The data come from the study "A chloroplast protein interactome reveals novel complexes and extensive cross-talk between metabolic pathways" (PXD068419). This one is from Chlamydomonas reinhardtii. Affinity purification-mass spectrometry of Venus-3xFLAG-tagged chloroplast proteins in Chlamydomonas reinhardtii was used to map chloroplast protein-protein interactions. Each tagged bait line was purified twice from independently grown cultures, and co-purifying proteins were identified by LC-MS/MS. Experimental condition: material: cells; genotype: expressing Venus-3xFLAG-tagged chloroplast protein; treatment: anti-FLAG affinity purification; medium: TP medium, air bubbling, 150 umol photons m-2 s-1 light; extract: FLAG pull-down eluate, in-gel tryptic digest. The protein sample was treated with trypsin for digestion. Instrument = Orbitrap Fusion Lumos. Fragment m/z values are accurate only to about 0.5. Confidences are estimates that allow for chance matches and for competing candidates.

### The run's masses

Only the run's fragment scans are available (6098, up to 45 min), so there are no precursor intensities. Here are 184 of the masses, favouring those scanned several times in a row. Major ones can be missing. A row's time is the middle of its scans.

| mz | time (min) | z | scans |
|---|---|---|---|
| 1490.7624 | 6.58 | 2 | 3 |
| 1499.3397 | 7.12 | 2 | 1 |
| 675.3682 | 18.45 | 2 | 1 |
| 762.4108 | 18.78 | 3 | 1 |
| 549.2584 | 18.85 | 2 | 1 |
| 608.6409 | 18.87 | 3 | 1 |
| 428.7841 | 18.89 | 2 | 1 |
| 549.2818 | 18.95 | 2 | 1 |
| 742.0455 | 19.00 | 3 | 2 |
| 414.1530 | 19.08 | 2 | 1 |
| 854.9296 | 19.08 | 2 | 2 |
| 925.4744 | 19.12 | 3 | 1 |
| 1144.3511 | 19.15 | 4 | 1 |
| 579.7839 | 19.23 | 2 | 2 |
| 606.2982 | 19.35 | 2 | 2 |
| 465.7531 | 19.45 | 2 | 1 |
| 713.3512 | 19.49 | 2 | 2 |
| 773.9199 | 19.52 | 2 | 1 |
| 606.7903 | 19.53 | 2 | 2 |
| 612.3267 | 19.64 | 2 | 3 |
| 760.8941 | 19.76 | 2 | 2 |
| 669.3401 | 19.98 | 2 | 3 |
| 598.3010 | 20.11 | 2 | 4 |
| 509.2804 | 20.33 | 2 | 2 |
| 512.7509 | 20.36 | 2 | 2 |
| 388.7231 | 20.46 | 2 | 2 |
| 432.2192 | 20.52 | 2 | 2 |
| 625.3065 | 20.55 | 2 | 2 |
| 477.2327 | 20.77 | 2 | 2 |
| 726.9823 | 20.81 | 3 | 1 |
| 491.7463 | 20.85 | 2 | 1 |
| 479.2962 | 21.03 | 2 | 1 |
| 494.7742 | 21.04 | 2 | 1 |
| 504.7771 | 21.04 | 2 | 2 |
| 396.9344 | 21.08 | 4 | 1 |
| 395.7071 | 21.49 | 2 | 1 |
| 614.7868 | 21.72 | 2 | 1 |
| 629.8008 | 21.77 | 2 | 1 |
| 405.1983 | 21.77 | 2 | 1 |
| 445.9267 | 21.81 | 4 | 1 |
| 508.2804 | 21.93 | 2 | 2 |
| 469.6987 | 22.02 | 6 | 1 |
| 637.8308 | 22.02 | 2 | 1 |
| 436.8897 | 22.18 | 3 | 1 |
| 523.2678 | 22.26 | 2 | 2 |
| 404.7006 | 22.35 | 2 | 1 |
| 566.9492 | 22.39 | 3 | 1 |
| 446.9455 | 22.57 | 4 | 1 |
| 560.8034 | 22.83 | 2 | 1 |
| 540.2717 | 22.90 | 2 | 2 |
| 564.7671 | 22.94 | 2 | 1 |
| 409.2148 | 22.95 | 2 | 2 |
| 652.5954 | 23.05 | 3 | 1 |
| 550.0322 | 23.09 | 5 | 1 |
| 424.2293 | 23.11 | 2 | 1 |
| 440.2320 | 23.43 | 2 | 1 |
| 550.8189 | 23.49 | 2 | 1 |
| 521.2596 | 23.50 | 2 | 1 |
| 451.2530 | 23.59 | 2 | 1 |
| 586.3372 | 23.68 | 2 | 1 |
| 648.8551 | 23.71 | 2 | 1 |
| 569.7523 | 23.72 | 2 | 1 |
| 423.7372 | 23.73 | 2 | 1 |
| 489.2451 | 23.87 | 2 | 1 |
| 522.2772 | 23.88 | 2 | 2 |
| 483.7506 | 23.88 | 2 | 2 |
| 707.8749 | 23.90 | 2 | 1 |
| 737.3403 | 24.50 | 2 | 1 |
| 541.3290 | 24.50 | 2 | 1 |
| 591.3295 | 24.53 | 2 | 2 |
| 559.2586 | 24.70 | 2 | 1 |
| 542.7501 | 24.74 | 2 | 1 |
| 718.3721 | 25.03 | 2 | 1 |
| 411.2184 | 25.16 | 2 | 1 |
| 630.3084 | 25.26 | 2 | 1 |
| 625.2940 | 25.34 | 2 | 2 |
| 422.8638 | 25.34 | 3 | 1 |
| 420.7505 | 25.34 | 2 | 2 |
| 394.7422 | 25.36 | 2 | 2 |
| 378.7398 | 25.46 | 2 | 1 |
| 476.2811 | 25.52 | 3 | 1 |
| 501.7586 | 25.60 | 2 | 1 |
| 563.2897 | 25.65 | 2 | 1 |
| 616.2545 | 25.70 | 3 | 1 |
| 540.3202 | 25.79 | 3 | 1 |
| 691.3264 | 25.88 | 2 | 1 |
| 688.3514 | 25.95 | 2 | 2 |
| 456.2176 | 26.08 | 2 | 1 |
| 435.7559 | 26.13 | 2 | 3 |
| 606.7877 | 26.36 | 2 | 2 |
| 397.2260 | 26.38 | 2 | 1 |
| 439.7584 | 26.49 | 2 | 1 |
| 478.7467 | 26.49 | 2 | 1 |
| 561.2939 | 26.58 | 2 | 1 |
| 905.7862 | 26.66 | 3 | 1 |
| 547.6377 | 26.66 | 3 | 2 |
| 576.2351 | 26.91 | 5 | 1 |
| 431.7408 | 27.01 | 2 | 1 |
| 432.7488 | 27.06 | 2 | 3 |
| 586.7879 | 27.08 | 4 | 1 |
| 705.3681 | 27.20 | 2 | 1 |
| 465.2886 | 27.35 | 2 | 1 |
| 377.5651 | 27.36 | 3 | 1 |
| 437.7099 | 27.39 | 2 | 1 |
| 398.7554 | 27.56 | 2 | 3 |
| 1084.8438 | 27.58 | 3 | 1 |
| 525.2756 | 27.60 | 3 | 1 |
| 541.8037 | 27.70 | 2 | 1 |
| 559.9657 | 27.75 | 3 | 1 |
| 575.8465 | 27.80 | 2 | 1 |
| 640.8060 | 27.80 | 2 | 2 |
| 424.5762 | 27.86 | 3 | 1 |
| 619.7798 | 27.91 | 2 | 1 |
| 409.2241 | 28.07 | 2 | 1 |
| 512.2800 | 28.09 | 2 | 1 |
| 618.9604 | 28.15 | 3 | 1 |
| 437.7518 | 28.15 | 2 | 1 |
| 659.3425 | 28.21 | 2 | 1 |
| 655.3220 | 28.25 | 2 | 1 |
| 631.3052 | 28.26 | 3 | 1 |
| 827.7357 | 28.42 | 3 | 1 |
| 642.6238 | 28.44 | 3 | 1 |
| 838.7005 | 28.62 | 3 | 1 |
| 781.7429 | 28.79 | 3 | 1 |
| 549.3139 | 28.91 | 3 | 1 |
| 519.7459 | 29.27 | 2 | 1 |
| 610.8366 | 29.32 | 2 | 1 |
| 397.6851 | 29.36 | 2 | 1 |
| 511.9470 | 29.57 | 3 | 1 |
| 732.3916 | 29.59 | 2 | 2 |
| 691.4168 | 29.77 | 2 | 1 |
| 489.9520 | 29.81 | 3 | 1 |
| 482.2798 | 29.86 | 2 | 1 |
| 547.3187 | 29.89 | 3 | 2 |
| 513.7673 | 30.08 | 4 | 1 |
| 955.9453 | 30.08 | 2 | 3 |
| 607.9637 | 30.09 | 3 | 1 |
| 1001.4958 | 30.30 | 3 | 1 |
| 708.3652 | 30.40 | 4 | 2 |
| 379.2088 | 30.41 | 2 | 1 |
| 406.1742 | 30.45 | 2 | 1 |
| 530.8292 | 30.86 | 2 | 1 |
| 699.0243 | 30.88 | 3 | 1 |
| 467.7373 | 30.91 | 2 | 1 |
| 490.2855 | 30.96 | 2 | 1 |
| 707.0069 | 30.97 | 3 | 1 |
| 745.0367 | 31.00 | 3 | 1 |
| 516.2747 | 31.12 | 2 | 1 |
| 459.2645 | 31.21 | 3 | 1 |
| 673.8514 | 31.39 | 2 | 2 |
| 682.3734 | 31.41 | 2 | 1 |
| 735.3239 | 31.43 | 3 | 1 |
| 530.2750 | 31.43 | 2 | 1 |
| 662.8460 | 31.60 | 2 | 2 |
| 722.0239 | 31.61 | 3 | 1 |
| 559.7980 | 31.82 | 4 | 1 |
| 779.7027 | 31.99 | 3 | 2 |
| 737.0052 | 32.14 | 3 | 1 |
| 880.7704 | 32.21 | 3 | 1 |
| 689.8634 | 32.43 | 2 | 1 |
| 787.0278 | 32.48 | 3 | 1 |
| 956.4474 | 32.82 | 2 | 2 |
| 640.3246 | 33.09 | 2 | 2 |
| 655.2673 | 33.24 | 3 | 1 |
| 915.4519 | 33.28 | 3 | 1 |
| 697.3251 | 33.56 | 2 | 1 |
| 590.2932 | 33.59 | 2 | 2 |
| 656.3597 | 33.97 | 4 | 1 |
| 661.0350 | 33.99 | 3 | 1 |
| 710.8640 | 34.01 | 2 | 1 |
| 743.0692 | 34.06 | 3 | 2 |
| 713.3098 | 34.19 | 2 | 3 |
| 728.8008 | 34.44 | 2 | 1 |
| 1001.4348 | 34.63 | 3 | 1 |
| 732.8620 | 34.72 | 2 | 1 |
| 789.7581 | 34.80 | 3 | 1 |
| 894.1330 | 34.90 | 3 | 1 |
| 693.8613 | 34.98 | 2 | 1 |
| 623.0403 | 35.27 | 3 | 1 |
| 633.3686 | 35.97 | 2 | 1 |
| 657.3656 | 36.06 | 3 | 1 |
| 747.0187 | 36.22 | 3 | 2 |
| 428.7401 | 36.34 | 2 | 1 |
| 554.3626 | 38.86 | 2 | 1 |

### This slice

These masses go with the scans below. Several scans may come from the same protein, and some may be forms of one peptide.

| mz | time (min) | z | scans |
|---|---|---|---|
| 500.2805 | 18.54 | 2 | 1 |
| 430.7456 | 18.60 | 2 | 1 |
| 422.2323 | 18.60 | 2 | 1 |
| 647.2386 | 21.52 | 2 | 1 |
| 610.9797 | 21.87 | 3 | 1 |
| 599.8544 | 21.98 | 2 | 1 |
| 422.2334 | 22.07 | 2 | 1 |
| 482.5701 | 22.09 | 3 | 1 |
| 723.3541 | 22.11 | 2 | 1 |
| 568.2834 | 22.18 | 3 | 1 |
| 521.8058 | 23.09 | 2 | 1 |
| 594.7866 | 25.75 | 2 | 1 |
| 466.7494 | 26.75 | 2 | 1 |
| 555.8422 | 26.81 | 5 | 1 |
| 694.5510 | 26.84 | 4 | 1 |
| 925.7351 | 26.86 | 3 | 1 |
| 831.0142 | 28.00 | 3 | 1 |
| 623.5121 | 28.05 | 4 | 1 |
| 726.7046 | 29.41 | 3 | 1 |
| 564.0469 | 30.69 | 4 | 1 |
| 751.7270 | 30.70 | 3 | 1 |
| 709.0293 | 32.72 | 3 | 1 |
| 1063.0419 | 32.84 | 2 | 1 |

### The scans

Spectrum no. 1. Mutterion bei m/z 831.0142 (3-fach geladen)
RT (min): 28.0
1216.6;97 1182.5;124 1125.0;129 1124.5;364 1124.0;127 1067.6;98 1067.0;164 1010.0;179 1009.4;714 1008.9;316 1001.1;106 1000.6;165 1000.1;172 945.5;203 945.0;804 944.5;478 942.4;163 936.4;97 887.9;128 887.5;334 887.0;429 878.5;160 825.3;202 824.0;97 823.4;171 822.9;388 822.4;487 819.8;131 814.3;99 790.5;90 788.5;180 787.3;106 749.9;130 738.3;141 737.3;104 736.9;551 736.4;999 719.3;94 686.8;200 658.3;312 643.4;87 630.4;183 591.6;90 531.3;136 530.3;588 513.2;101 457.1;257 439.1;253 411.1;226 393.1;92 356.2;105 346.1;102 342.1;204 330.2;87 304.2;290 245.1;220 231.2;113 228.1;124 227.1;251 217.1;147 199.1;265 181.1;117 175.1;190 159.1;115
Candidates, best first:
  EDDDEDEGDVRGWWEKPEER	99%
Source protein: Ocp3 (OCP3, B0F9V8)
Peak labels: y11++ = 736.4, y16++ = 1009.4, y4+ = 530.3, y13++ = 822.4, y15++ = 944.5, y14++ = 887.0, y5+ = 658.3, y2+ = 304.2, b4-H2O+ = 457.1, b2-H2O+ = 227.1, b2+ = 245.1, b3-H2O+ = 342.1, p-H2O+++ = 825.3, y10++ = 686.8, y1+ = 175.1, y16-H2O++ = 1000.1, y3++ or a2+ = 217.1, y4+ isotope = 531.3, y18+++ = 749.9, y18++ = 1124.0, imm W = 159.1, y6+ = 787.3, y4-NH3+ = 513.2, y9+ = 1216.6, b6+ = 719.3

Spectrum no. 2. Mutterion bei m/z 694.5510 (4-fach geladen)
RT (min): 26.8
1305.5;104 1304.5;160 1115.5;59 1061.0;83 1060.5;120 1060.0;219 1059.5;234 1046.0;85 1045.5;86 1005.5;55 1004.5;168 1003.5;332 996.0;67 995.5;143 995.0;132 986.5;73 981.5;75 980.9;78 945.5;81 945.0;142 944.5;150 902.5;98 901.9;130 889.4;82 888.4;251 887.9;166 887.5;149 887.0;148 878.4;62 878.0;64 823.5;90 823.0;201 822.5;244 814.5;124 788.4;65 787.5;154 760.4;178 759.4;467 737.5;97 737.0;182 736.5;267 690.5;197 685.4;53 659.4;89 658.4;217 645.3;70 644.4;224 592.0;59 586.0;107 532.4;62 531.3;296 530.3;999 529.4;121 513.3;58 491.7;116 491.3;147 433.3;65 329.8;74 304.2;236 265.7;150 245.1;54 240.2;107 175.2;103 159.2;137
Relative to scan 1, the neutral mass is about 284.15 Da heavier. The peaks in common include that scan's y2+, y4+, y5+, y6+, y11++, y13++, y14++ and y15++. Moved by the same mass: scan 1's b2+ to 529.4 (b5+ here), b6+ to 1003.5 (b9+ here).
Candidates, best first:
  GAREDDDEDEGDVRGWWEKPEER	99%
Source protein: Ocp3 (OCP3, B0F9V8)
Peak labels: y4+ = 530.3, b7+ = 759.4, b9+ = 1003.5, y4+ isotope = 531.3, y11++ = 736.5, b8+ = 888.4, y13++ = 822.5, y2+ = 304.2, b18++ = 1059.5, b6+ = 644.4, y5+ = 658.4, p-H2O++++ = 690.5, b7+ isotope = 760.4, b9+ isotope = 1004.5, b12+ = 1304.5, y6+ = 787.5, y15++ = 944.5, y14++ = 887.0, imm W = 159.2, b17++ = 995.0, b16++ = 901.9, b5+ = 529.4, y11+++ = 491.7, b12+ isotope = 1305.5, y1+ = 175.2, y5+ isotope = 659.4, b8+ isotope = 889.4, y5++ = 329.8, b6+ isotope = 645.3, y3+ = 433.3, y6+ isotope = 788.4, y14-H2O++ = 878.0, y14+++ = 592.0, y4-NH3+ = 513.3

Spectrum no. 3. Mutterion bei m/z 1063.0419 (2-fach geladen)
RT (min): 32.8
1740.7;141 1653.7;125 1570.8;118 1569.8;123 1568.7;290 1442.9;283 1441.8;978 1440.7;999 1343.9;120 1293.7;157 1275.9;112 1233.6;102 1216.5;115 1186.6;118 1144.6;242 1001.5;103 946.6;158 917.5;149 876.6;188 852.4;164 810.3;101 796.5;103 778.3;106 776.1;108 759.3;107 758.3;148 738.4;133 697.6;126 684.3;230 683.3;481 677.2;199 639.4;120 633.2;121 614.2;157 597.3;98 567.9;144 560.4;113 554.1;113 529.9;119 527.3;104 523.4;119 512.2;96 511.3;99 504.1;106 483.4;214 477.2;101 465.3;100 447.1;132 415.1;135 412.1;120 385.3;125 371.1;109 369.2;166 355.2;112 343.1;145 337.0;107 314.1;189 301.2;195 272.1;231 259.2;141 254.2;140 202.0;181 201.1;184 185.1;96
Candidates, best first:
  IAEAATGAPGAAGSGFIPYFTR	90%
Source protein: Ocp3 (OCP3, B0F9V8)
Peak labels: y14+ = 1440.7, y14+ isotope = 1441.8, y5+ = 683.3, y16+ = 1568.7, y10+ = 1144.6, y5+ isotope = 684.3, b3+ = 314.1, b7+ = 614.2, y2-NH3+ = 259.2, y18+ = 1740.7, b4+ = 385.3, y16+ isotope = 1569.8, y13+ = 1343.9, y6+ = 796.5, b2+ = 185.1

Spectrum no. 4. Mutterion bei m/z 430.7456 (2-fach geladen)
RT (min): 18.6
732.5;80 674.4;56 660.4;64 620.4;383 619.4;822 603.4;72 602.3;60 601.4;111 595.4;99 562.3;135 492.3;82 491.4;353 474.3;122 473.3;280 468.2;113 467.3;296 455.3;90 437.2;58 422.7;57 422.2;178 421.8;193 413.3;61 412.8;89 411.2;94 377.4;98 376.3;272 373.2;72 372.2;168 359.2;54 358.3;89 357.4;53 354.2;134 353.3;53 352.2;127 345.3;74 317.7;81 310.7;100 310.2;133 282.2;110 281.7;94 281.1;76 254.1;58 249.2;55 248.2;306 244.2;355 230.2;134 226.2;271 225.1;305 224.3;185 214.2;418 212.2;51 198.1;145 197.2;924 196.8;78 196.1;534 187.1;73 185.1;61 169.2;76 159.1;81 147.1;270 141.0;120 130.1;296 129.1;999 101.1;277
Candidates, best first:
  QLGADKTK	99%
Source protein: Ocp3 (OCP3, B0F9V8)
Peak labels: y1-H2O+ = 129.1, y6+ = 619.4, a2+ = 214.2, y6+ isotope = 620.4, y4+ = 491.4, y2+ = 248.2, b2-NH3+ = 225.1, b5-H2O+ = 467.3, y4-H2O+ = 473.3, a1+ = 101.1, y3+ = 376.3, y1+ = 147.1, p-H2O++ = 421.8, b2-H2O+ = 224.3, y5+ = 562.3, y2-H2O+ = 230.2, y6++ = 310.2, b4-H2O+ = 352.2, y6-H2O+ = 601.4, b3-NH3+ = 282.2, b6-H2O+ = 595.4, y3+ isotope = 377.4, y5++ = 281.7, y4+ isotope = 492.3, y7+ = 732.5, b3-H2O+ = 281.1

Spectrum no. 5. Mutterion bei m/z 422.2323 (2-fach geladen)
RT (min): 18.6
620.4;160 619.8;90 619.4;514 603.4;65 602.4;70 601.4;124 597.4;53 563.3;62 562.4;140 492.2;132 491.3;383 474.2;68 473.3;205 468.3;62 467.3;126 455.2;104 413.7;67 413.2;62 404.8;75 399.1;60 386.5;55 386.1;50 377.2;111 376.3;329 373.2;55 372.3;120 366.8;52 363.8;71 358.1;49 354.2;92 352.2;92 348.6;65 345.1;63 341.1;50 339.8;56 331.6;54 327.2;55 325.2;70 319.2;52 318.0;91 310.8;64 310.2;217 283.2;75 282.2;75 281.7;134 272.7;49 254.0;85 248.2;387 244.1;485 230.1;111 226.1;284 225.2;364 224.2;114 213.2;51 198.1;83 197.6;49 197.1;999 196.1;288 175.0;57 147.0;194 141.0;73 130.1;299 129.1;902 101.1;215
Against scan 4, the neutral mass is about 17.03 Da lighter. Shared peaks include scan 4's y1+, y2+, y3+, y4+, y5+, y5++, y6+ and y6++.
Candidates, best first:
  [Gln->pyro-Glu]-QLGADKTK	99%
Source protein: Ocp3 (OCP3, B0F9V8)
Peak labels: a2+ = 197.1, y1-H2O+ = 129.1, y6+ = 619.4, y2+ = 248.2, y4+ = 491.3, b2+ = 225.2, y3+ = 376.3, y6++ = 310.2, y4-H2O+ = 473.3, y1+ = 147.0, y5+ = 562.4, y5++ = 281.7, y4+ isotope = 492.2, y3+ isotope = 377.2, y2-H2O+ = 230.1, b3+ = 282.2, a4+ = 325.2, y5+ isotope = 563.3

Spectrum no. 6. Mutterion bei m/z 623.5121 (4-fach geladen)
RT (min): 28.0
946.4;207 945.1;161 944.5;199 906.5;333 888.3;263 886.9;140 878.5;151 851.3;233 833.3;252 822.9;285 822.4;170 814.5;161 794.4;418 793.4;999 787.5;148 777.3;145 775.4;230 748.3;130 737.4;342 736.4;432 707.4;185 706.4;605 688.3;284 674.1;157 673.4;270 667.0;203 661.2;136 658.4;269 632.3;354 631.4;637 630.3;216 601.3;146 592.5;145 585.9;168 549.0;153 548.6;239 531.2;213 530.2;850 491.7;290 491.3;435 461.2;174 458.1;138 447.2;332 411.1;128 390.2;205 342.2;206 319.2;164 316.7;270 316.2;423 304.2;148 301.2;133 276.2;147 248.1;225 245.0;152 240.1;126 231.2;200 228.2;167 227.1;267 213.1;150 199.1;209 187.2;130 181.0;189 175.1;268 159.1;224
Same neutral mass as scan 1, at another charge and at about the same time. Shared peaks include scan 1's y2+, y4+, y5+, y6+, y11++, y13++, y14++ and y15++.
Candidates, best first:
  EDDDEDEGDVRGWWEKPEER	99%
Source protein: Ocp3 (OCP3, B0F9V8)
Peak labels: y4+ = 530.2, y11+++ = 491.3, y11++ = 736.4, y5+ = 658.4, y1+ = 175.1, b2-H2O+ = 227.1, imm W = 159.1, y4+ isotope = 531.2, b3-H2O+ = 342.2, b12++ = 667.0, y15++ = 944.5, y13++ = 822.4, b2+ = 245.0, y2+ = 304.2, y6+ = 787.5, y14++ = 886.9

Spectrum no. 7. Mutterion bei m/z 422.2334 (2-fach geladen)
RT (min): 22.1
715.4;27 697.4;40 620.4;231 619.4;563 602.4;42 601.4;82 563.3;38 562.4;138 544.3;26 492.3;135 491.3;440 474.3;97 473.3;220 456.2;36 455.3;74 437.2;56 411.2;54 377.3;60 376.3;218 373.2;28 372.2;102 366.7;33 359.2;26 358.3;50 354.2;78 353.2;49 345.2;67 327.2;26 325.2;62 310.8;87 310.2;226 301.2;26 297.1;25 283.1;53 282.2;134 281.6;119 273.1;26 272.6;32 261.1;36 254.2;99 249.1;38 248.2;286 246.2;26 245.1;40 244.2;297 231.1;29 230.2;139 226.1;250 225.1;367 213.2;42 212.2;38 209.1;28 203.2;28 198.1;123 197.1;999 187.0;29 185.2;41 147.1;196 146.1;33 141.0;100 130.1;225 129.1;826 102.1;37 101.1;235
The same precursor as scan 5, but 3 min later. Recurring here: that scan's y1+, y2+, y3+, y4+, y5+, y5++, y6+ and y6++.
Candidates, best first:
  [Gln->pyro-Glu]-QLGADKTK	99%
Source protein: Ocp3 (OCP3, B0F9V8)
Peak labels: a2+ = 197.1, y1-H2O+ = 129.1, y6+ = 619.4, y4+ = 491.3, b2+ = 225.1, y2+ = 248.2, y6+ isotope = 620.4, y6++ = 310.2, y4-H2O+ = 473.3, y3+ = 376.3, y1+ = 147.1, y2-H2O+ = 230.2, y5+ = 562.4, y4+ isotope = 492.3, b3+ = 282.2, y5++ = 281.6, a3+ = 254.2, y6-H2O+ = 601.4, a4+ = 325.2, y3+ isotope = 377.3, y3-H2O+ = 358.3, b4+ = 353.2, b7+ = 697.4, y5+ isotope = 563.3, y7++ = 366.7, y7-NH3+ = 715.4, y5-H2O+ = 544.3

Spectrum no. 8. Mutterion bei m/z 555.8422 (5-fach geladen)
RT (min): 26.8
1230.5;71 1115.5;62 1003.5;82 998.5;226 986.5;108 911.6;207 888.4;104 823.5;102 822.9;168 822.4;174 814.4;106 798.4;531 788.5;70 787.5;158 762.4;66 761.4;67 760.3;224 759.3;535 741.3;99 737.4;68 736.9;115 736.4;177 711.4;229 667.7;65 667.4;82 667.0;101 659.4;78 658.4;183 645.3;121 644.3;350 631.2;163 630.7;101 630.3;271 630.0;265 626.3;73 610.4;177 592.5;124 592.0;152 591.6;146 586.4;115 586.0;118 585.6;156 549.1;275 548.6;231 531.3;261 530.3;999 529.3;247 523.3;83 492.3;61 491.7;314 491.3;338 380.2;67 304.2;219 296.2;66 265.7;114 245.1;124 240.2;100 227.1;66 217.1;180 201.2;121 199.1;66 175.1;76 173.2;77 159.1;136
The same neutral mass as scan 2, at another charge and at about the same time. Shared peaks include that scan's y2+, y4+, y5+, y6+, y11++, y11+++, y13++ and y14+++.
Candidates, best first:
  GAREDDDEDEGDVRGWWEKPEER	99%
Source protein: Ocp3 (OCP3, B0F9V8)
Peak labels: y4+ = 530.3, b7+ = 759.3, b6+ = 644.3, y11+++ = 491.3, y15+++ = 630.3, y4+ isotope = 531.3, b5+ = 529.3, y17+++ = 711.4, b7+ isotope = 760.3, y2+ = 304.2, y5+ = 658.4, y3++ = 217.1, y11++ = 736.4, y13++ = 822.4, y6+ = 787.5, y14+++ = 592.0, imm W = 159.1, b6+ isotope = 645.3, b8+ = 888.4, b7-H2O+ = 741.3, b9+ = 1003.5, y5+ isotope = 659.4, y1+ = 175.1, b6-H2O+ = 626.3, y6+ isotope = 788.5, b7++ = 380.2

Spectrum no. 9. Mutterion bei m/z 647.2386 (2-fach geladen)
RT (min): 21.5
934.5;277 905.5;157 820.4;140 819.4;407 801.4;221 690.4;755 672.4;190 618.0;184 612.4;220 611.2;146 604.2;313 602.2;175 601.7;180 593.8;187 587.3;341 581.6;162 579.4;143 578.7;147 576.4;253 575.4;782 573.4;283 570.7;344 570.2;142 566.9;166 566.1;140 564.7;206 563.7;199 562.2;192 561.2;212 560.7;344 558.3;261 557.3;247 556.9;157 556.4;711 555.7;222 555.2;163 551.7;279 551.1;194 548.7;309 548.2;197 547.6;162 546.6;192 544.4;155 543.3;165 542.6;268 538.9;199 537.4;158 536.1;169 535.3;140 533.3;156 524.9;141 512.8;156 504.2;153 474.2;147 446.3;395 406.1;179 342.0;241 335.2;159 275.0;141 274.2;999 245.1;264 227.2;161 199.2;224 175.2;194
Candidates, best first:
  EDDDEDEGDVR	99%
Source protein: Ocp3 (OCP3, B0F9V8)
Peak labels: y2+ = 274.2, y5+ = 575.4, y6+ = 690.4, y7+ = 819.4, y4+ = 446.3, b5+ = 604.2, y8+ = 934.5, b2+ = 245.1, y5-NH3+ = 558.3, y5+ isotope = 576.4, y7-H2O+ = 801.4, y1+ = 175.2, b2-H2O+ = 227.2, b8+ = 905.5, y7+ isotope = 820.4

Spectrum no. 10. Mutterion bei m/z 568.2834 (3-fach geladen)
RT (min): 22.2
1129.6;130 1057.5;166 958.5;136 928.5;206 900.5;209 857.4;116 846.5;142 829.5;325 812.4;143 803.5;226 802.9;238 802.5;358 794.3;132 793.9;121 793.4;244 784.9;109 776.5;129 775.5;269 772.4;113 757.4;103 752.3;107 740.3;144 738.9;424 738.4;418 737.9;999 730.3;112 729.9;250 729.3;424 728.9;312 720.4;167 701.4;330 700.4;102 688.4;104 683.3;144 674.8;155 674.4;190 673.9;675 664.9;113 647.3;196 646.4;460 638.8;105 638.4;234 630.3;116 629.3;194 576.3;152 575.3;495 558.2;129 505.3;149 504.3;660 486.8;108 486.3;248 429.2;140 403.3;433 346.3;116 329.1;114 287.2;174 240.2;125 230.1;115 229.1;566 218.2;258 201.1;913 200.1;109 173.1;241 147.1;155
Candidates, best first:
  VEQASRDAAEAATGQAK	99%
Source protein: Ocp3 (OCP3, B0F9V8)
Peak labels: y15++ = 737.9, a2+ = 201.1, y14++ = 673.9, y5+ = 504.3, b2+ = 229.1, y6+ = 575.3, y7+ = 646.4, y4+ = 403.3, y16++ = 802.5, y8+ = 775.5, y2+ = 218.2, y5-H2O+ = 486.3, y13++ = 638.4, y10-NH3+ or a9+ = 900.5, b9+ = 928.5, y7+ isotope = 647.3, y7-NH3+ or y13-H2O++ = 629.3, b10+ = 1057.5, y1+ = 147.1, y6+ isotope = 576.3, y5+ isotope = 505.3, y9+ = 846.5, b8++ = 429.2, y8+ isotope = 776.5, b8+ = 857.4, y3+ = 346.3, y8-H2O+ = 757.4

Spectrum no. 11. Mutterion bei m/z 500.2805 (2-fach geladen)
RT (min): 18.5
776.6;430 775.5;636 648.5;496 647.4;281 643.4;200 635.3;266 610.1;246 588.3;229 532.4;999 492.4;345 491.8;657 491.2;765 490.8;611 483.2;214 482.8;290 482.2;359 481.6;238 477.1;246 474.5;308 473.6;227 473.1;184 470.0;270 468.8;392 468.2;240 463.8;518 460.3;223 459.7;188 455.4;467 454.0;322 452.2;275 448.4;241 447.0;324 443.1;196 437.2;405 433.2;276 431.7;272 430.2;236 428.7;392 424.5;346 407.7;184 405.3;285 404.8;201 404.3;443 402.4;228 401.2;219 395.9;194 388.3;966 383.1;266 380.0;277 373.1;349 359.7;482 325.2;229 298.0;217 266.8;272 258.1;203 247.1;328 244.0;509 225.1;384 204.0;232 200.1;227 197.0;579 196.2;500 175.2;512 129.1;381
Compared with scan 7, this peptide measures about 156.09 Da heavier. Shared peaks include scan 7's b2+. Moved by the same mass, divided by the ion's charge: scan 7's y2+ to 404.3 (y3+ here), y3+ to 532.4 (y4+ here), y4+ to 647.4 (y5+ here), y5++ to 359.7 (y6++ here), y6+ to 775.5 (y7+ here).
Candidates, best first:
  [Gln->pyro-Glu]-QLGADKTKR	95%
Source protein: Ocp3 (OCP3, B0F9V8)
Peak labels: y4+ = 532.4, y7++ = 388.3, p-H2O++ = 491.2, y7+ = 775.5, y1+ = 175.2, y6++ = 359.7, y3+ = 404.3, b2+ = 225.1, y5+ = 647.4, y4++ = 266.8, b5+ = 468.2, a4+ = 325.2

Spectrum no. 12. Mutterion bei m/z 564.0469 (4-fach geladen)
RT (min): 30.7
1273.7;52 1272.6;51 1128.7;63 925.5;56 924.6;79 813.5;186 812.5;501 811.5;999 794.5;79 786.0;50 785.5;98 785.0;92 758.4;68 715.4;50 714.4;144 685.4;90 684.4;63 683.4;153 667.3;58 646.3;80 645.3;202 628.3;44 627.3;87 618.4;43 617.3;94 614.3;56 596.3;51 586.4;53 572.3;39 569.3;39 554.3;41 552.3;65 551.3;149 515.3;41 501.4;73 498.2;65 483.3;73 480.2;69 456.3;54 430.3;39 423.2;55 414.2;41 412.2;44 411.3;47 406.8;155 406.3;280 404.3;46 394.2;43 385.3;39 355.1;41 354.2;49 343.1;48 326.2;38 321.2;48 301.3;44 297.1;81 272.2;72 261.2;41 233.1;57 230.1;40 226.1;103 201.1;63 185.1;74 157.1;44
Compared with scan 3, this peptide measures about 128.09 Da heavier. Recurring here: scan 3's b2+, b4+ and b7+. Shifted by that mass: scan 3's y5+ to 811.5 (y6+ here), y6+ to 924.6 (y7+ here), y10+ to 1272.6 (y11+ here).
Candidates, best first:
  IAEAATGAPGAAGSGFIPYFTRK	99%
Source protein: Ocp3 (OCP3, B0F9V8)
Peak labels: y6+ = 811.5, y6+ isotope = 812.5, y6++ = 406.3, y4+ = 551.3, y5+ = 714.4, y15++ = 785.0, b8+ = 685.4, b3-NH3+ = 297.1, y6-NH3+ = 794.5, y7+ = 924.6, b2+ = 185.1, y4+ isotope = 552.3, y9+ = 1128.7, b8-H2O+ = 667.3, b7+ = 614.3, b5+ = 456.3, a7+ = 586.4, y11+ = 1272.6, b7-H2O+ = 596.3, y5+ isotope = 715.4, y3+ = 404.3, a2+ = 157.1, b14-H2O++ = 554.3, b4+ = 385.3

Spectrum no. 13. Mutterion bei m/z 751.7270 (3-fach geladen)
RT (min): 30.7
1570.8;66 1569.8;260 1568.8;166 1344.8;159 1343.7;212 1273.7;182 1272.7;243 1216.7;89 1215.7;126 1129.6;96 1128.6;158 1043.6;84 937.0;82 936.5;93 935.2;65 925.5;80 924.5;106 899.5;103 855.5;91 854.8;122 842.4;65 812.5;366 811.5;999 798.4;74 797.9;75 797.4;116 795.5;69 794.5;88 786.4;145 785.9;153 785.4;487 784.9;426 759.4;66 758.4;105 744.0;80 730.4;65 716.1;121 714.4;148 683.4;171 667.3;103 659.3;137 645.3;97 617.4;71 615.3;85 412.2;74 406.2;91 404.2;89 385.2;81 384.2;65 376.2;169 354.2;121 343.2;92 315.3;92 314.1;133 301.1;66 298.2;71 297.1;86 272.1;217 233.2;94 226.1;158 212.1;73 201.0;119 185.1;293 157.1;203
Same neutral mass as scan 12, at another charge and at about the same time. The peaks in common include that scan's y3+, y5+, y6+, y6++, y7+, y9+, y11+ and y15++.
Candidates, best first:
  IAEAATGAPGAAGSGFIPYFTRK	99%
Source protein: Ocp3 (OCP3, B0F9V8)
Peak labels: y6+ = 811.5, y15++ = 784.9, y6+ isotope = 812.5, b2+ = 185.1, y11+ = 1272.7, y12+ = 1343.7, a2+ = 157.1, y11+ isotope = 1273.7, y15+ = 1568.8, y12+ isotope = 1344.8, y9+ = 1128.6, y5+ = 714.4, b3+ = 314.1, y10+ = 1215.7, y7+ = 924.5, y18++ = 899.5, b8-H2O+ = 667.3, y9+ isotope = 1129.6, b8++ = 343.2, y6++ = 406.2, y10+ isotope = 1216.7, y3+ = 404.2, y6-NH3+ = 794.5, b4+ = 385.2, y19++ = 935.2

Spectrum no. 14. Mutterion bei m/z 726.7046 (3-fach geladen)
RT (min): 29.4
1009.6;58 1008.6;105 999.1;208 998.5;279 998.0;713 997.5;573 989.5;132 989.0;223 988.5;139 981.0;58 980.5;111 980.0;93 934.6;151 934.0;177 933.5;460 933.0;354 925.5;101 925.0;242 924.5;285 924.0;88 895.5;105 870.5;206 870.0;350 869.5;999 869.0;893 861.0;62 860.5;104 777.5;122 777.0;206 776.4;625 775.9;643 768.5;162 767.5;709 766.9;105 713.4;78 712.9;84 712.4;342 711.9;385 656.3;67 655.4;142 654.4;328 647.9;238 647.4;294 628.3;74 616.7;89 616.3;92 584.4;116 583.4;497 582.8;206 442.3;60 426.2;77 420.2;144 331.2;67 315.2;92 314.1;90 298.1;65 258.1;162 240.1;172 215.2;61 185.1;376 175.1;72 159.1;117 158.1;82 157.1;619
Candidates, best first:
  ALEQWQEERLQLAYSTGR	99%
Source protein: Ocp3 (OCP3, B0F9V8)
Peak labels: y14++ = 869.0, y7+ = 767.5, y13++ = 775.9, a2+ or y1-H2O+ = 157.1, y16++ = 997.5, y5+ = 583.4, y12++ = 711.9, b2+ = 185.1, y15++ = 933.0, y6+ = 654.4, y11++ = 647.4, y10++ = 582.8, y7+ isotope = 768.5, y4+ = 420.2, y6+ isotope = 655.4, imm W = 159.1, y5+ isotope = 584.4, y8+ = 895.5, y9+ = 1008.6, b3+ = 314.1, b5+ = 628.3, y1+ = 175.1, y2-NH3+ = 215.2, b4+ = 442.3, y9+ isotope = 1009.6

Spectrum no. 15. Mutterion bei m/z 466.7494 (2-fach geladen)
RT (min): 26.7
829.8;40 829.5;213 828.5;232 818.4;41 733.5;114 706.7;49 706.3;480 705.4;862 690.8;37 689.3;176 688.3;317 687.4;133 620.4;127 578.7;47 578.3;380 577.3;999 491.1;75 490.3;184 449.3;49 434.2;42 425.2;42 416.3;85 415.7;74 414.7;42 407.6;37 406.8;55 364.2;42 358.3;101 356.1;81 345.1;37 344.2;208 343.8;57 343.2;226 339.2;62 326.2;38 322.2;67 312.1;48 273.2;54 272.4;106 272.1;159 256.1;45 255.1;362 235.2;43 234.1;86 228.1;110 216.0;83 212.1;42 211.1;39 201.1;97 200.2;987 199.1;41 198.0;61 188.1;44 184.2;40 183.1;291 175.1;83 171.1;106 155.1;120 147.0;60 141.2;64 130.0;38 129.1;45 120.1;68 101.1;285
Candidates, best first:
  NLQSFAPR	99%
Source protein: Ocp3 (OCP3, B0F9V8)
Peak labels: y5+ = 577.3, a2+ = 200.2, y6+ = 705.4, y6+ isotope = 706.3, y5+ isotope = 578.3, y2-NH3+ = 255.1, y6-NH3+ = 688.3, y3+ = 343.2, y4+ = 490.3, y6-NH3+ isotope = 689.3, y2+ = 272.1, y6-H2O+ = 687.4, b2+ = 228.1, y1+ = 175.1, b3+ = 356.1, imm F = 120.1, b3-NH3+ = 339.2, b4-H2O+ = 425.2, y7+ = 818.4, b2-NH3+ = 211.1, y3-NH3+ = 326.2

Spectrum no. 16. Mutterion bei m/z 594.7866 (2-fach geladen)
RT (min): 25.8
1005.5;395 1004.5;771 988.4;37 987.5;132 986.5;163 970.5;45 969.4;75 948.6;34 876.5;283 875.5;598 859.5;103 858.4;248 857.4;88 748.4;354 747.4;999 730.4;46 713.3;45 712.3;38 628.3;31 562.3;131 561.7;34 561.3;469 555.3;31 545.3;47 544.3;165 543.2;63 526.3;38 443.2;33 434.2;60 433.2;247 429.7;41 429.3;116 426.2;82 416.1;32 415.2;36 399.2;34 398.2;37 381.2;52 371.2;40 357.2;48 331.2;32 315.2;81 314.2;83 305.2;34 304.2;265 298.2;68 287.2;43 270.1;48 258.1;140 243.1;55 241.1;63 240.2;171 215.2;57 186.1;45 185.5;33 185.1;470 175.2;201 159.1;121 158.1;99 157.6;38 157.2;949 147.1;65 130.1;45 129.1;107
Relative to scan 14, this peptide measures about 989.53 Da lighter. Recurring here: scan 14's b2+, b3+, b5+ and y1+.
Candidates, best first:
  ALEQWQEER	99%
Source protein: Ocp3 (OCP3, B0F9V8)
Peak labels: y5+ = 747.4, a2+ or y1-H2O+ = 157.2, y7+ = 1004.5, y6+ = 875.5, b2+ = 185.1, y4+ = 561.3, y7+ isotope = 1005.5, y5+ isotope = 748.4, y6+ isotope = 876.5, y2+ = 304.2, y6-NH3+ = 858.4, y3+ = 433.2, y1+ = 175.2, y4-NH3+ = 544.3, y7-H2O+ or a8+ = 986.5, imm W = 159.1, y6-H2O++ = 429.3, y6-NH3+ isotope = 859.5, y6-H2O+ or a7+ = 857.4, b3+ = 314.2, y4-H2O+ = 543.2, y3+ isotope = 434.2, y4-NH3+ isotope = 545.3, y5-NH3+ = 730.4, y2-NH3+ = 287.2, y3-H2O+ = 415.2, b5+ = 628.3

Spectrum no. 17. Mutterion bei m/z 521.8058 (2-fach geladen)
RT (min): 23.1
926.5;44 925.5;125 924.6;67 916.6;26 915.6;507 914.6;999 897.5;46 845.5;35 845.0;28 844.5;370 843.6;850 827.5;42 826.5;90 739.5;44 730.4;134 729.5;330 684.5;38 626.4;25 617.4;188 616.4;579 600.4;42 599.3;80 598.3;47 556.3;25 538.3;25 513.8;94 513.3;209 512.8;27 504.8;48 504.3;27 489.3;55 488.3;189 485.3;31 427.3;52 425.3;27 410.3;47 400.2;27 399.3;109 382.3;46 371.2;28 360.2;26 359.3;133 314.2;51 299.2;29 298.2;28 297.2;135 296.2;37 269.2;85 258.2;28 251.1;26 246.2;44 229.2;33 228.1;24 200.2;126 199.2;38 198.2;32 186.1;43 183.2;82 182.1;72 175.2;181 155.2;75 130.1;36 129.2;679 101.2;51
Candidates, best first:
  KANIQELAR	99%
Source protein: Ocp3 (OCP3, B0F9V8)
Peak labels: y8+ = 914.6, y7+ = 843.6, y5+ = 616.4, y8+ isotope = 915.6, y7+ isotope = 844.5, y6+ = 729.5, y4+ = 488.3, y5+ isotope = 617.4, y1+ = 175.2, b3-NH3+ = 297.2, y6+ isotope = 730.4, y3+ = 359.3, b2+ = 200.2, a4+ or b7++ = 399.3, y7-NH3+ = 826.5, b2-NH3+ = 183.2, y5-NH3+ = 599.3, b2-H2O+ = 182.1, y4+ isotope = 489.3, b4+ = 427.3, a1+ = 101.2, b3+ = 314.2, b4-NH3+ = 410.3, y5-H2O+ = 598.3, y8-NH3+ = 897.5, y2+ = 246.2, y7-NH3+ isotope = 827.5, y5-NH3+ isotope = 600.4, b6+ = 684.5, b3-H2O+ = 296.2, y2-NH3+ = 229.2, y3+ isotope = 360.2, b5-NH3+ = 538.3, y2-H2O+ = 228.1

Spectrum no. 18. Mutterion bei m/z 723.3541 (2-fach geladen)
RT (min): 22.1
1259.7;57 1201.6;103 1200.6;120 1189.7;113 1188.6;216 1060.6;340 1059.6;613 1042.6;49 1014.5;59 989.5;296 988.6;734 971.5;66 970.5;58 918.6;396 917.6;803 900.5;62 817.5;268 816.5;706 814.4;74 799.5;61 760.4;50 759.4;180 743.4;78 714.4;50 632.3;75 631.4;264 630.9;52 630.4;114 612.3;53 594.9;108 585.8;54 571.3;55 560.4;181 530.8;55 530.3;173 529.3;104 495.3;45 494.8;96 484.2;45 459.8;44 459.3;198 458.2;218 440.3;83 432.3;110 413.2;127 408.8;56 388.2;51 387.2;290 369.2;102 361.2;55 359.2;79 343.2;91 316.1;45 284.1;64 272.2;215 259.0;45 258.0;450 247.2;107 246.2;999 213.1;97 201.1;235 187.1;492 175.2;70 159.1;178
Candidates, best first:
  DAAEAATGQAKADAR	99%
Source protein: Ocp3 (OCP3, B0F9V8)
Peak labels: y2+ = 246.2, y9+ = 917.6, y10+ = 988.6, y8+ = 816.5, y11+ = 1059.6, b2+ = 187.1, b3+ = 258.0, y9+ isotope = 918.6, y11+ isotope = 1060.6, y10+ isotope = 989.5, b4+ = 387.2, y8+ isotope = 817.5, y6+ = 631.4, b5+ = 458.2, y12+ = 1188.6, y5+ = 560.4, y7+ = 759.4, a2+ = 159.1, y11++ = 530.3, b13+ = 1200.6, b7+ = 630.4, y12+ isotope = 1189.7, y4+ = 432.3, y12++ = 594.9, b6+ = 529.3, b13+ isotope = 1201.6, b4-H2O+ = 369.2, y10++ = 494.8, y3-H2O+ = 343.2, b5-H2O+ = 440.3, a4+ = 359.2, y6+ isotope = 632.3, y1+ = 175.2, y10-NH3+ = 971.5, y9-NH3+ = 900.5, y8-NH3+ = 799.5, b11+ = 1014.5, y10-H2O+ = 970.5, y13+ = 1259.7, y8++ = 408.8, y3+ = 361.2, y12-H2O++ = 585.8, b7-H2O+ = 612.3, b4+ isotope = 388.2, y7+ isotope = 760.4, p-H2O++ = 714.4, y11-NH3+ = 1042.6

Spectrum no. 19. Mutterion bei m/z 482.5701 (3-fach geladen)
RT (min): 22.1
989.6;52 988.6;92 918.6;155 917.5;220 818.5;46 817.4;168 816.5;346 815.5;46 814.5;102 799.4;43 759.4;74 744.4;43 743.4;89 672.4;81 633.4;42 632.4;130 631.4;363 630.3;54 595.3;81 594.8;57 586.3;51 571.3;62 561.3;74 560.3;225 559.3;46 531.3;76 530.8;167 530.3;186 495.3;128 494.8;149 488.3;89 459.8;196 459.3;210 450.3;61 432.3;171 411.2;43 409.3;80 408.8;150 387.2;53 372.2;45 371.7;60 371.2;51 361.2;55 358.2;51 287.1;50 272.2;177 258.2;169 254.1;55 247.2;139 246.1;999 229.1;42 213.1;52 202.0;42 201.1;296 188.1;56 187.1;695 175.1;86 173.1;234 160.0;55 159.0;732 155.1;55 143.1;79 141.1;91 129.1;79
The same neutral mass as scan 18, in a different charge state and at about the same time. The peaks in common include scan 18's y7+, y8+, y8++, y9+, y10+, y10++, y11++ and y12++.
Candidates, best first:
  DAAEAATGQAKADAR	99%
Source protein: Ocp3 (OCP3, B0F9V8)
Peak labels: y2+ = 246.1, a2+ = 159.0, b2+ = 187.1, y6+ = 631.4, y8+ = 816.5, y5+ = 560.3, y9+ = 917.5, y9++ = 459.3, y11++ = 530.3, y4+ = 432.3, b3+ = 258.2, y8+ isotope = 817.4, y9+ isotope = 918.6, y8++ = 408.8, y10++ = 494.8, y6+ isotope = 632.4, y10+ = 988.6, y1+ = 175.1, y7+ = 759.4, y5+ isotope = 561.3, y9-H2O++ = 450.3, y12++ = 594.8, y3+ = 361.2, b4+ = 387.2, y10+ isotope = 989.6, y7-H2O++ = 371.2, y8-NH3+ = 799.4

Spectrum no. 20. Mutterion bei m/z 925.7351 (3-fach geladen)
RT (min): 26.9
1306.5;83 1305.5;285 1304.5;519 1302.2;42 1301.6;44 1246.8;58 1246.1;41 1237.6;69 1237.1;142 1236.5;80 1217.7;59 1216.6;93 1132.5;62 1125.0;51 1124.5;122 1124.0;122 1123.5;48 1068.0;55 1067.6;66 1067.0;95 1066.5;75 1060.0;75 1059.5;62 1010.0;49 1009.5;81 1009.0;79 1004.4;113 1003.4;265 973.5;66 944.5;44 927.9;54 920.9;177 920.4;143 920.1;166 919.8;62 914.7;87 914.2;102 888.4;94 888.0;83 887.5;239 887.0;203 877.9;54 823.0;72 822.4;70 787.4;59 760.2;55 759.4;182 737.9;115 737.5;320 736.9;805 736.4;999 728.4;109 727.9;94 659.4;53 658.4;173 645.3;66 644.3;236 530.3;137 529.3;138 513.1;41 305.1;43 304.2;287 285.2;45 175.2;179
Same neutral mass as scan 2, at another charge and at about the same time. Recurring here: scan 2's y2+, y4+, y5+, y6+, y11++, y13++, y14++ and y15++.
Candidates, best first:
  GAREDDDEDEGDVRGWWEKPEER	99%
Source protein: Ocp3 (OCP3, B0F9V8)
Peak labels: y11++ = 736.4, b12+ = 1304.5, y2+ = 304.2, b12+ isotope = 1305.5, b9+ = 1003.4, b6+ = 644.3, y14++ = 887.0, b7+ = 759.4, y1+ = 175.2, y5+ = 658.4, p-H2O+++ = 920.1, b5+ = 529.3, y4+ = 530.3, b9+ isotope = 1004.4, y11-NH3++ or y11-H2O++ = 727.9, y9+ = 1216.6, b21++ = 1236.5, y16++ = 1009.0, y17++ = 1066.5, y13++ = 822.4, y7+ = 973.5, b6+ isotope = 645.3, b18++ = 1059.5, b10+ = 1132.5, y9+ isotope = 1217.7, y6+ = 787.4, b7+ isotope = 760.2, y5+ isotope = 659.4, b19++ = 1123.5, b3+ = 285.2, y15++ = 944.5, y20++ = 1246.1

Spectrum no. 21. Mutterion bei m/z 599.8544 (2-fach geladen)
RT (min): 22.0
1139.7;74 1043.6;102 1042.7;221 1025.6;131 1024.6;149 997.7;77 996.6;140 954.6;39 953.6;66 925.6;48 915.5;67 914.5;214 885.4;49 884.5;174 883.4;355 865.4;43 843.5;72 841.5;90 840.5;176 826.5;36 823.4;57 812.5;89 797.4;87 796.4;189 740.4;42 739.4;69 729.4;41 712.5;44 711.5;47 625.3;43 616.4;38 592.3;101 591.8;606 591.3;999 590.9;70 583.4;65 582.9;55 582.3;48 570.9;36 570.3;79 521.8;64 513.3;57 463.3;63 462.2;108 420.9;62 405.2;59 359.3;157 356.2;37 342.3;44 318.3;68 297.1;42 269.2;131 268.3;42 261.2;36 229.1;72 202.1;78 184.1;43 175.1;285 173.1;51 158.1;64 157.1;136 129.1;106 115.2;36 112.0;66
Compared with scan 17, this peptide measures about 156.10 Da heavier. Shared peaks include that scan's y1+, y3+, y5+, y6+, y7+ and y8+. Moved by the same mass: scan 17's b4+ to 583.4 (b5+ here), b6+ to 840.5 (b7+ here).
Candidates, best first:
  RKANIQELAR	99%
Source protein: Ocp3 (OCP3, B0F9V8)
Peak labels: p-H2O++ = 591.3, p-NH3++ = 591.8, y1+ = 175.1, y9+ = 1042.7, y8+ = 914.5, b7+ = 840.5, y3+ = 359.3, b9+ = 1024.6, a9+ = 996.6, y1-H2O+ = 157.1, a1+ = 129.1, y9+ isotope = 1043.6, b7+ isotope = 841.5, a7+ = 812.5, y7+ = 843.5, y2-NH3+ = 229.1, y8+ isotope = 915.5, b8+ = 953.6, b5+ = 583.4, y9++ = 521.8, b7-NH3+ = 823.4, a8+ = 925.6, y3-NH3+ = 342.3, b2-NH3+ = 268.3, y6+ = 729.4, b8+ isotope = 954.6, y5+ = 616.4, y7-NH3+ = 826.5

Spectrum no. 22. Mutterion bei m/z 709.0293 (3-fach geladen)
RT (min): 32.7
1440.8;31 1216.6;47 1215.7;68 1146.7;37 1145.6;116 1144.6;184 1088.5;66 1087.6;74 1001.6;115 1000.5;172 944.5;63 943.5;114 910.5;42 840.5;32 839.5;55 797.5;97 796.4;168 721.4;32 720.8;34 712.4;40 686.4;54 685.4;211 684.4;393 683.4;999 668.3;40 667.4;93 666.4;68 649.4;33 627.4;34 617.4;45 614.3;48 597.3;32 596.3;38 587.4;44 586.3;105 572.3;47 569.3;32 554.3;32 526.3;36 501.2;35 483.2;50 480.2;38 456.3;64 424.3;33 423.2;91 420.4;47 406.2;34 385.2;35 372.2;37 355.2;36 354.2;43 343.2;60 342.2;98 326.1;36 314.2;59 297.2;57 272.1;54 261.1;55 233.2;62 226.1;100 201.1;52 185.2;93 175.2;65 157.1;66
The same neutral mass as scan 3, in a different charge state and at about the same time. The peaks in common include that scan's b2+, b3+, b4+, b7+, y5+, y6+, y10+ and y14+.
Candidates, best first:
  IAEAATGAPGAAGSGFIPYFTR	99%
Source protein: Ocp3 (OCP3, B0F9V8)
Peak labels: y5+ = 683.4, y5+ isotope = 684.4, y10+ = 1144.6, y8+ = 1000.5, y6+ = 796.4, y10+ isotope = 1145.6, y8+ isotope = 1001.6, y7+ = 943.5, y4+ = 586.3, y5++ = 342.2, y6+ isotope = 797.5, b2+ = 185.2, b8-H2O+ = 667.4, y3+ = 423.2, y9+ = 1087.6, y5-NH3+ = 666.4, y11+ = 1215.7, y1+ = 175.2, b5+ = 456.3, y7+ isotope = 944.5, b3+ = 314.2, b10+ = 839.5, b7+ = 614.3, y11+ isotope = 1216.6, y4+ isotope = 587.4, b11+ = 910.5, b8-H2O+ isotope = 668.3, b7-H2O+ = 596.3, b4+ = 385.2, y14++ = 720.8, y3-NH3+ = 406.2, y3+ isotope = 424.3, b10+ isotope = 840.5, y4-NH3+ = 569.3, b14-H2O++ = 554.3, y14+ = 1440.8

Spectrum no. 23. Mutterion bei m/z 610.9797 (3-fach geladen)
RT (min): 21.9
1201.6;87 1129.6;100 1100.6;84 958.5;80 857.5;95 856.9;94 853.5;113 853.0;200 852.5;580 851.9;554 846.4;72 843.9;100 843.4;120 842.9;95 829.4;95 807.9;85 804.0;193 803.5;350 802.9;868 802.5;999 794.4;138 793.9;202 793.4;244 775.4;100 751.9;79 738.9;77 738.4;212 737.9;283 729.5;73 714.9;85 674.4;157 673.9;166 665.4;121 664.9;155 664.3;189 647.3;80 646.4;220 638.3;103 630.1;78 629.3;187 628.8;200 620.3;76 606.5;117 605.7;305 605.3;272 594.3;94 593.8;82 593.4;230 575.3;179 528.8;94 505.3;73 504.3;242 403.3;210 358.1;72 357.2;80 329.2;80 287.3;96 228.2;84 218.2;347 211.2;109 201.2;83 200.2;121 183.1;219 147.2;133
Compared with scan 10, the neutral mass is about 128.09 Da heavier. Shared peaks include scan 10's y6+, y7+, y8+, y9+, y13++, y14++, y15++ and y16++. Moved by the same mass: scan 10's b2+ to 357.2 (b3+ here).
Candidates, best first:
  KVEQASRDAAEAATGQAK	99%
Source protein: Ocp3 (OCP3, B0F9V8)
Peak labels: y16++ = 802.5, y17++ = 851.9, y2+ = 218.2, y15++ = 737.9, p-H2O+++ = 605.3, y16-H2O++ = 793.4, y5+ = 504.3, b11++ = 593.4, y7+ = 646.4, y4+ = 403.3, b12++ = 628.8, b13++ = 664.3, y6+ = 575.3, y14++ = 673.9, y1+ = 147.2, a2+ or y2-H2O+ = 200.2, b2-NH3+ = 211.2, y13++ = 638.3, y8+ = 775.4, b17++ or y17-H2O++ = 842.9, y9-NH3+ = 829.4, b10++ = 528.8, b14++ = 714.9, b2+ = 228.2, b3+ = 357.2, y7+ isotope = 647.3, y5+ isotope = 505.3, y9+ = 846.4

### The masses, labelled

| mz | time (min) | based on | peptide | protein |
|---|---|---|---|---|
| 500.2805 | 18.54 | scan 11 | [Gln->pyro-Glu]-QLGADKTKR | OCP3 |
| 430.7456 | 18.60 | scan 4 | QLGADKTK | OCP3 |
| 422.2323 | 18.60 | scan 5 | [Gln->pyro-Glu]-QLGADKTK | OCP3 |
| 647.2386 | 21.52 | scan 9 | EDDDEDEGDVR | OCP3 |
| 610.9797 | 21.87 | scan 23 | KVEQASRDAAEAATGQAK | OCP3 |
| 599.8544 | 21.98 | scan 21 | RKANIQELAR | OCP3 |
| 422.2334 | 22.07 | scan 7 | [Gln->pyro-Glu]-QLGADKTK | OCP3 |
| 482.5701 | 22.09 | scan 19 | DAAEAATGQAKADAR | OCP3 |
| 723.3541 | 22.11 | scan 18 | DAAEAATGQAKADAR | OCP3 |
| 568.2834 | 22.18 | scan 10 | VEQASRDAAEAATGQAK | OCP3 |
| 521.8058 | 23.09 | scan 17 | KANIQELAR | OCP3 |
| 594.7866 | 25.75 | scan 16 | ALEQWQEER | OCP3 |
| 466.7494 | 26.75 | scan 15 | NLQSFAPR | OCP3 |
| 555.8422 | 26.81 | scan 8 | GAREDDDEDEGDVRGWWEKPEER | OCP3 |
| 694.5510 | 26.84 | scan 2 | GAREDDDEDEGDVRGWWEKPEER | OCP3 |
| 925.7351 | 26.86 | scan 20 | GAREDDDEDEGDVRGWWEKPEER | OCP3 |
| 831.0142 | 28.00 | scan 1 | EDDDEDEGDVRGWWEKPEER | OCP3 |
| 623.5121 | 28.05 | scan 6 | EDDDEDEGDVRGWWEKPEER | OCP3 |
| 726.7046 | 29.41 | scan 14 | ALEQWQEERLQLAYSTGR | OCP3 |
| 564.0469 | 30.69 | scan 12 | IAEAATGAPGAAGSGFIPYFTRK | OCP3 |
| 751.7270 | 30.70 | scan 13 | IAEAATGAPGAAGSGFIPYFTRK | OCP3 |
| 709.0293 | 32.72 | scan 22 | IAEAATGAPGAAGSGFIPYFTR | OCP3 |
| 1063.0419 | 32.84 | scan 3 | IAEAATGAPGAAGSGFIPYFTR | OCP3 |

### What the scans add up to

- Scans 1, 2, 3, 4, 5, 6, 7, 8, 9, 10, 11, 12, 13, 14, 15, 16, 17, 18, 19, 20, 21, 22 and 23: 15 peptides of Ocp3 (OCP3, B0F9V8). These scans cover residues 125-183 and 222-275 of its 512 residues.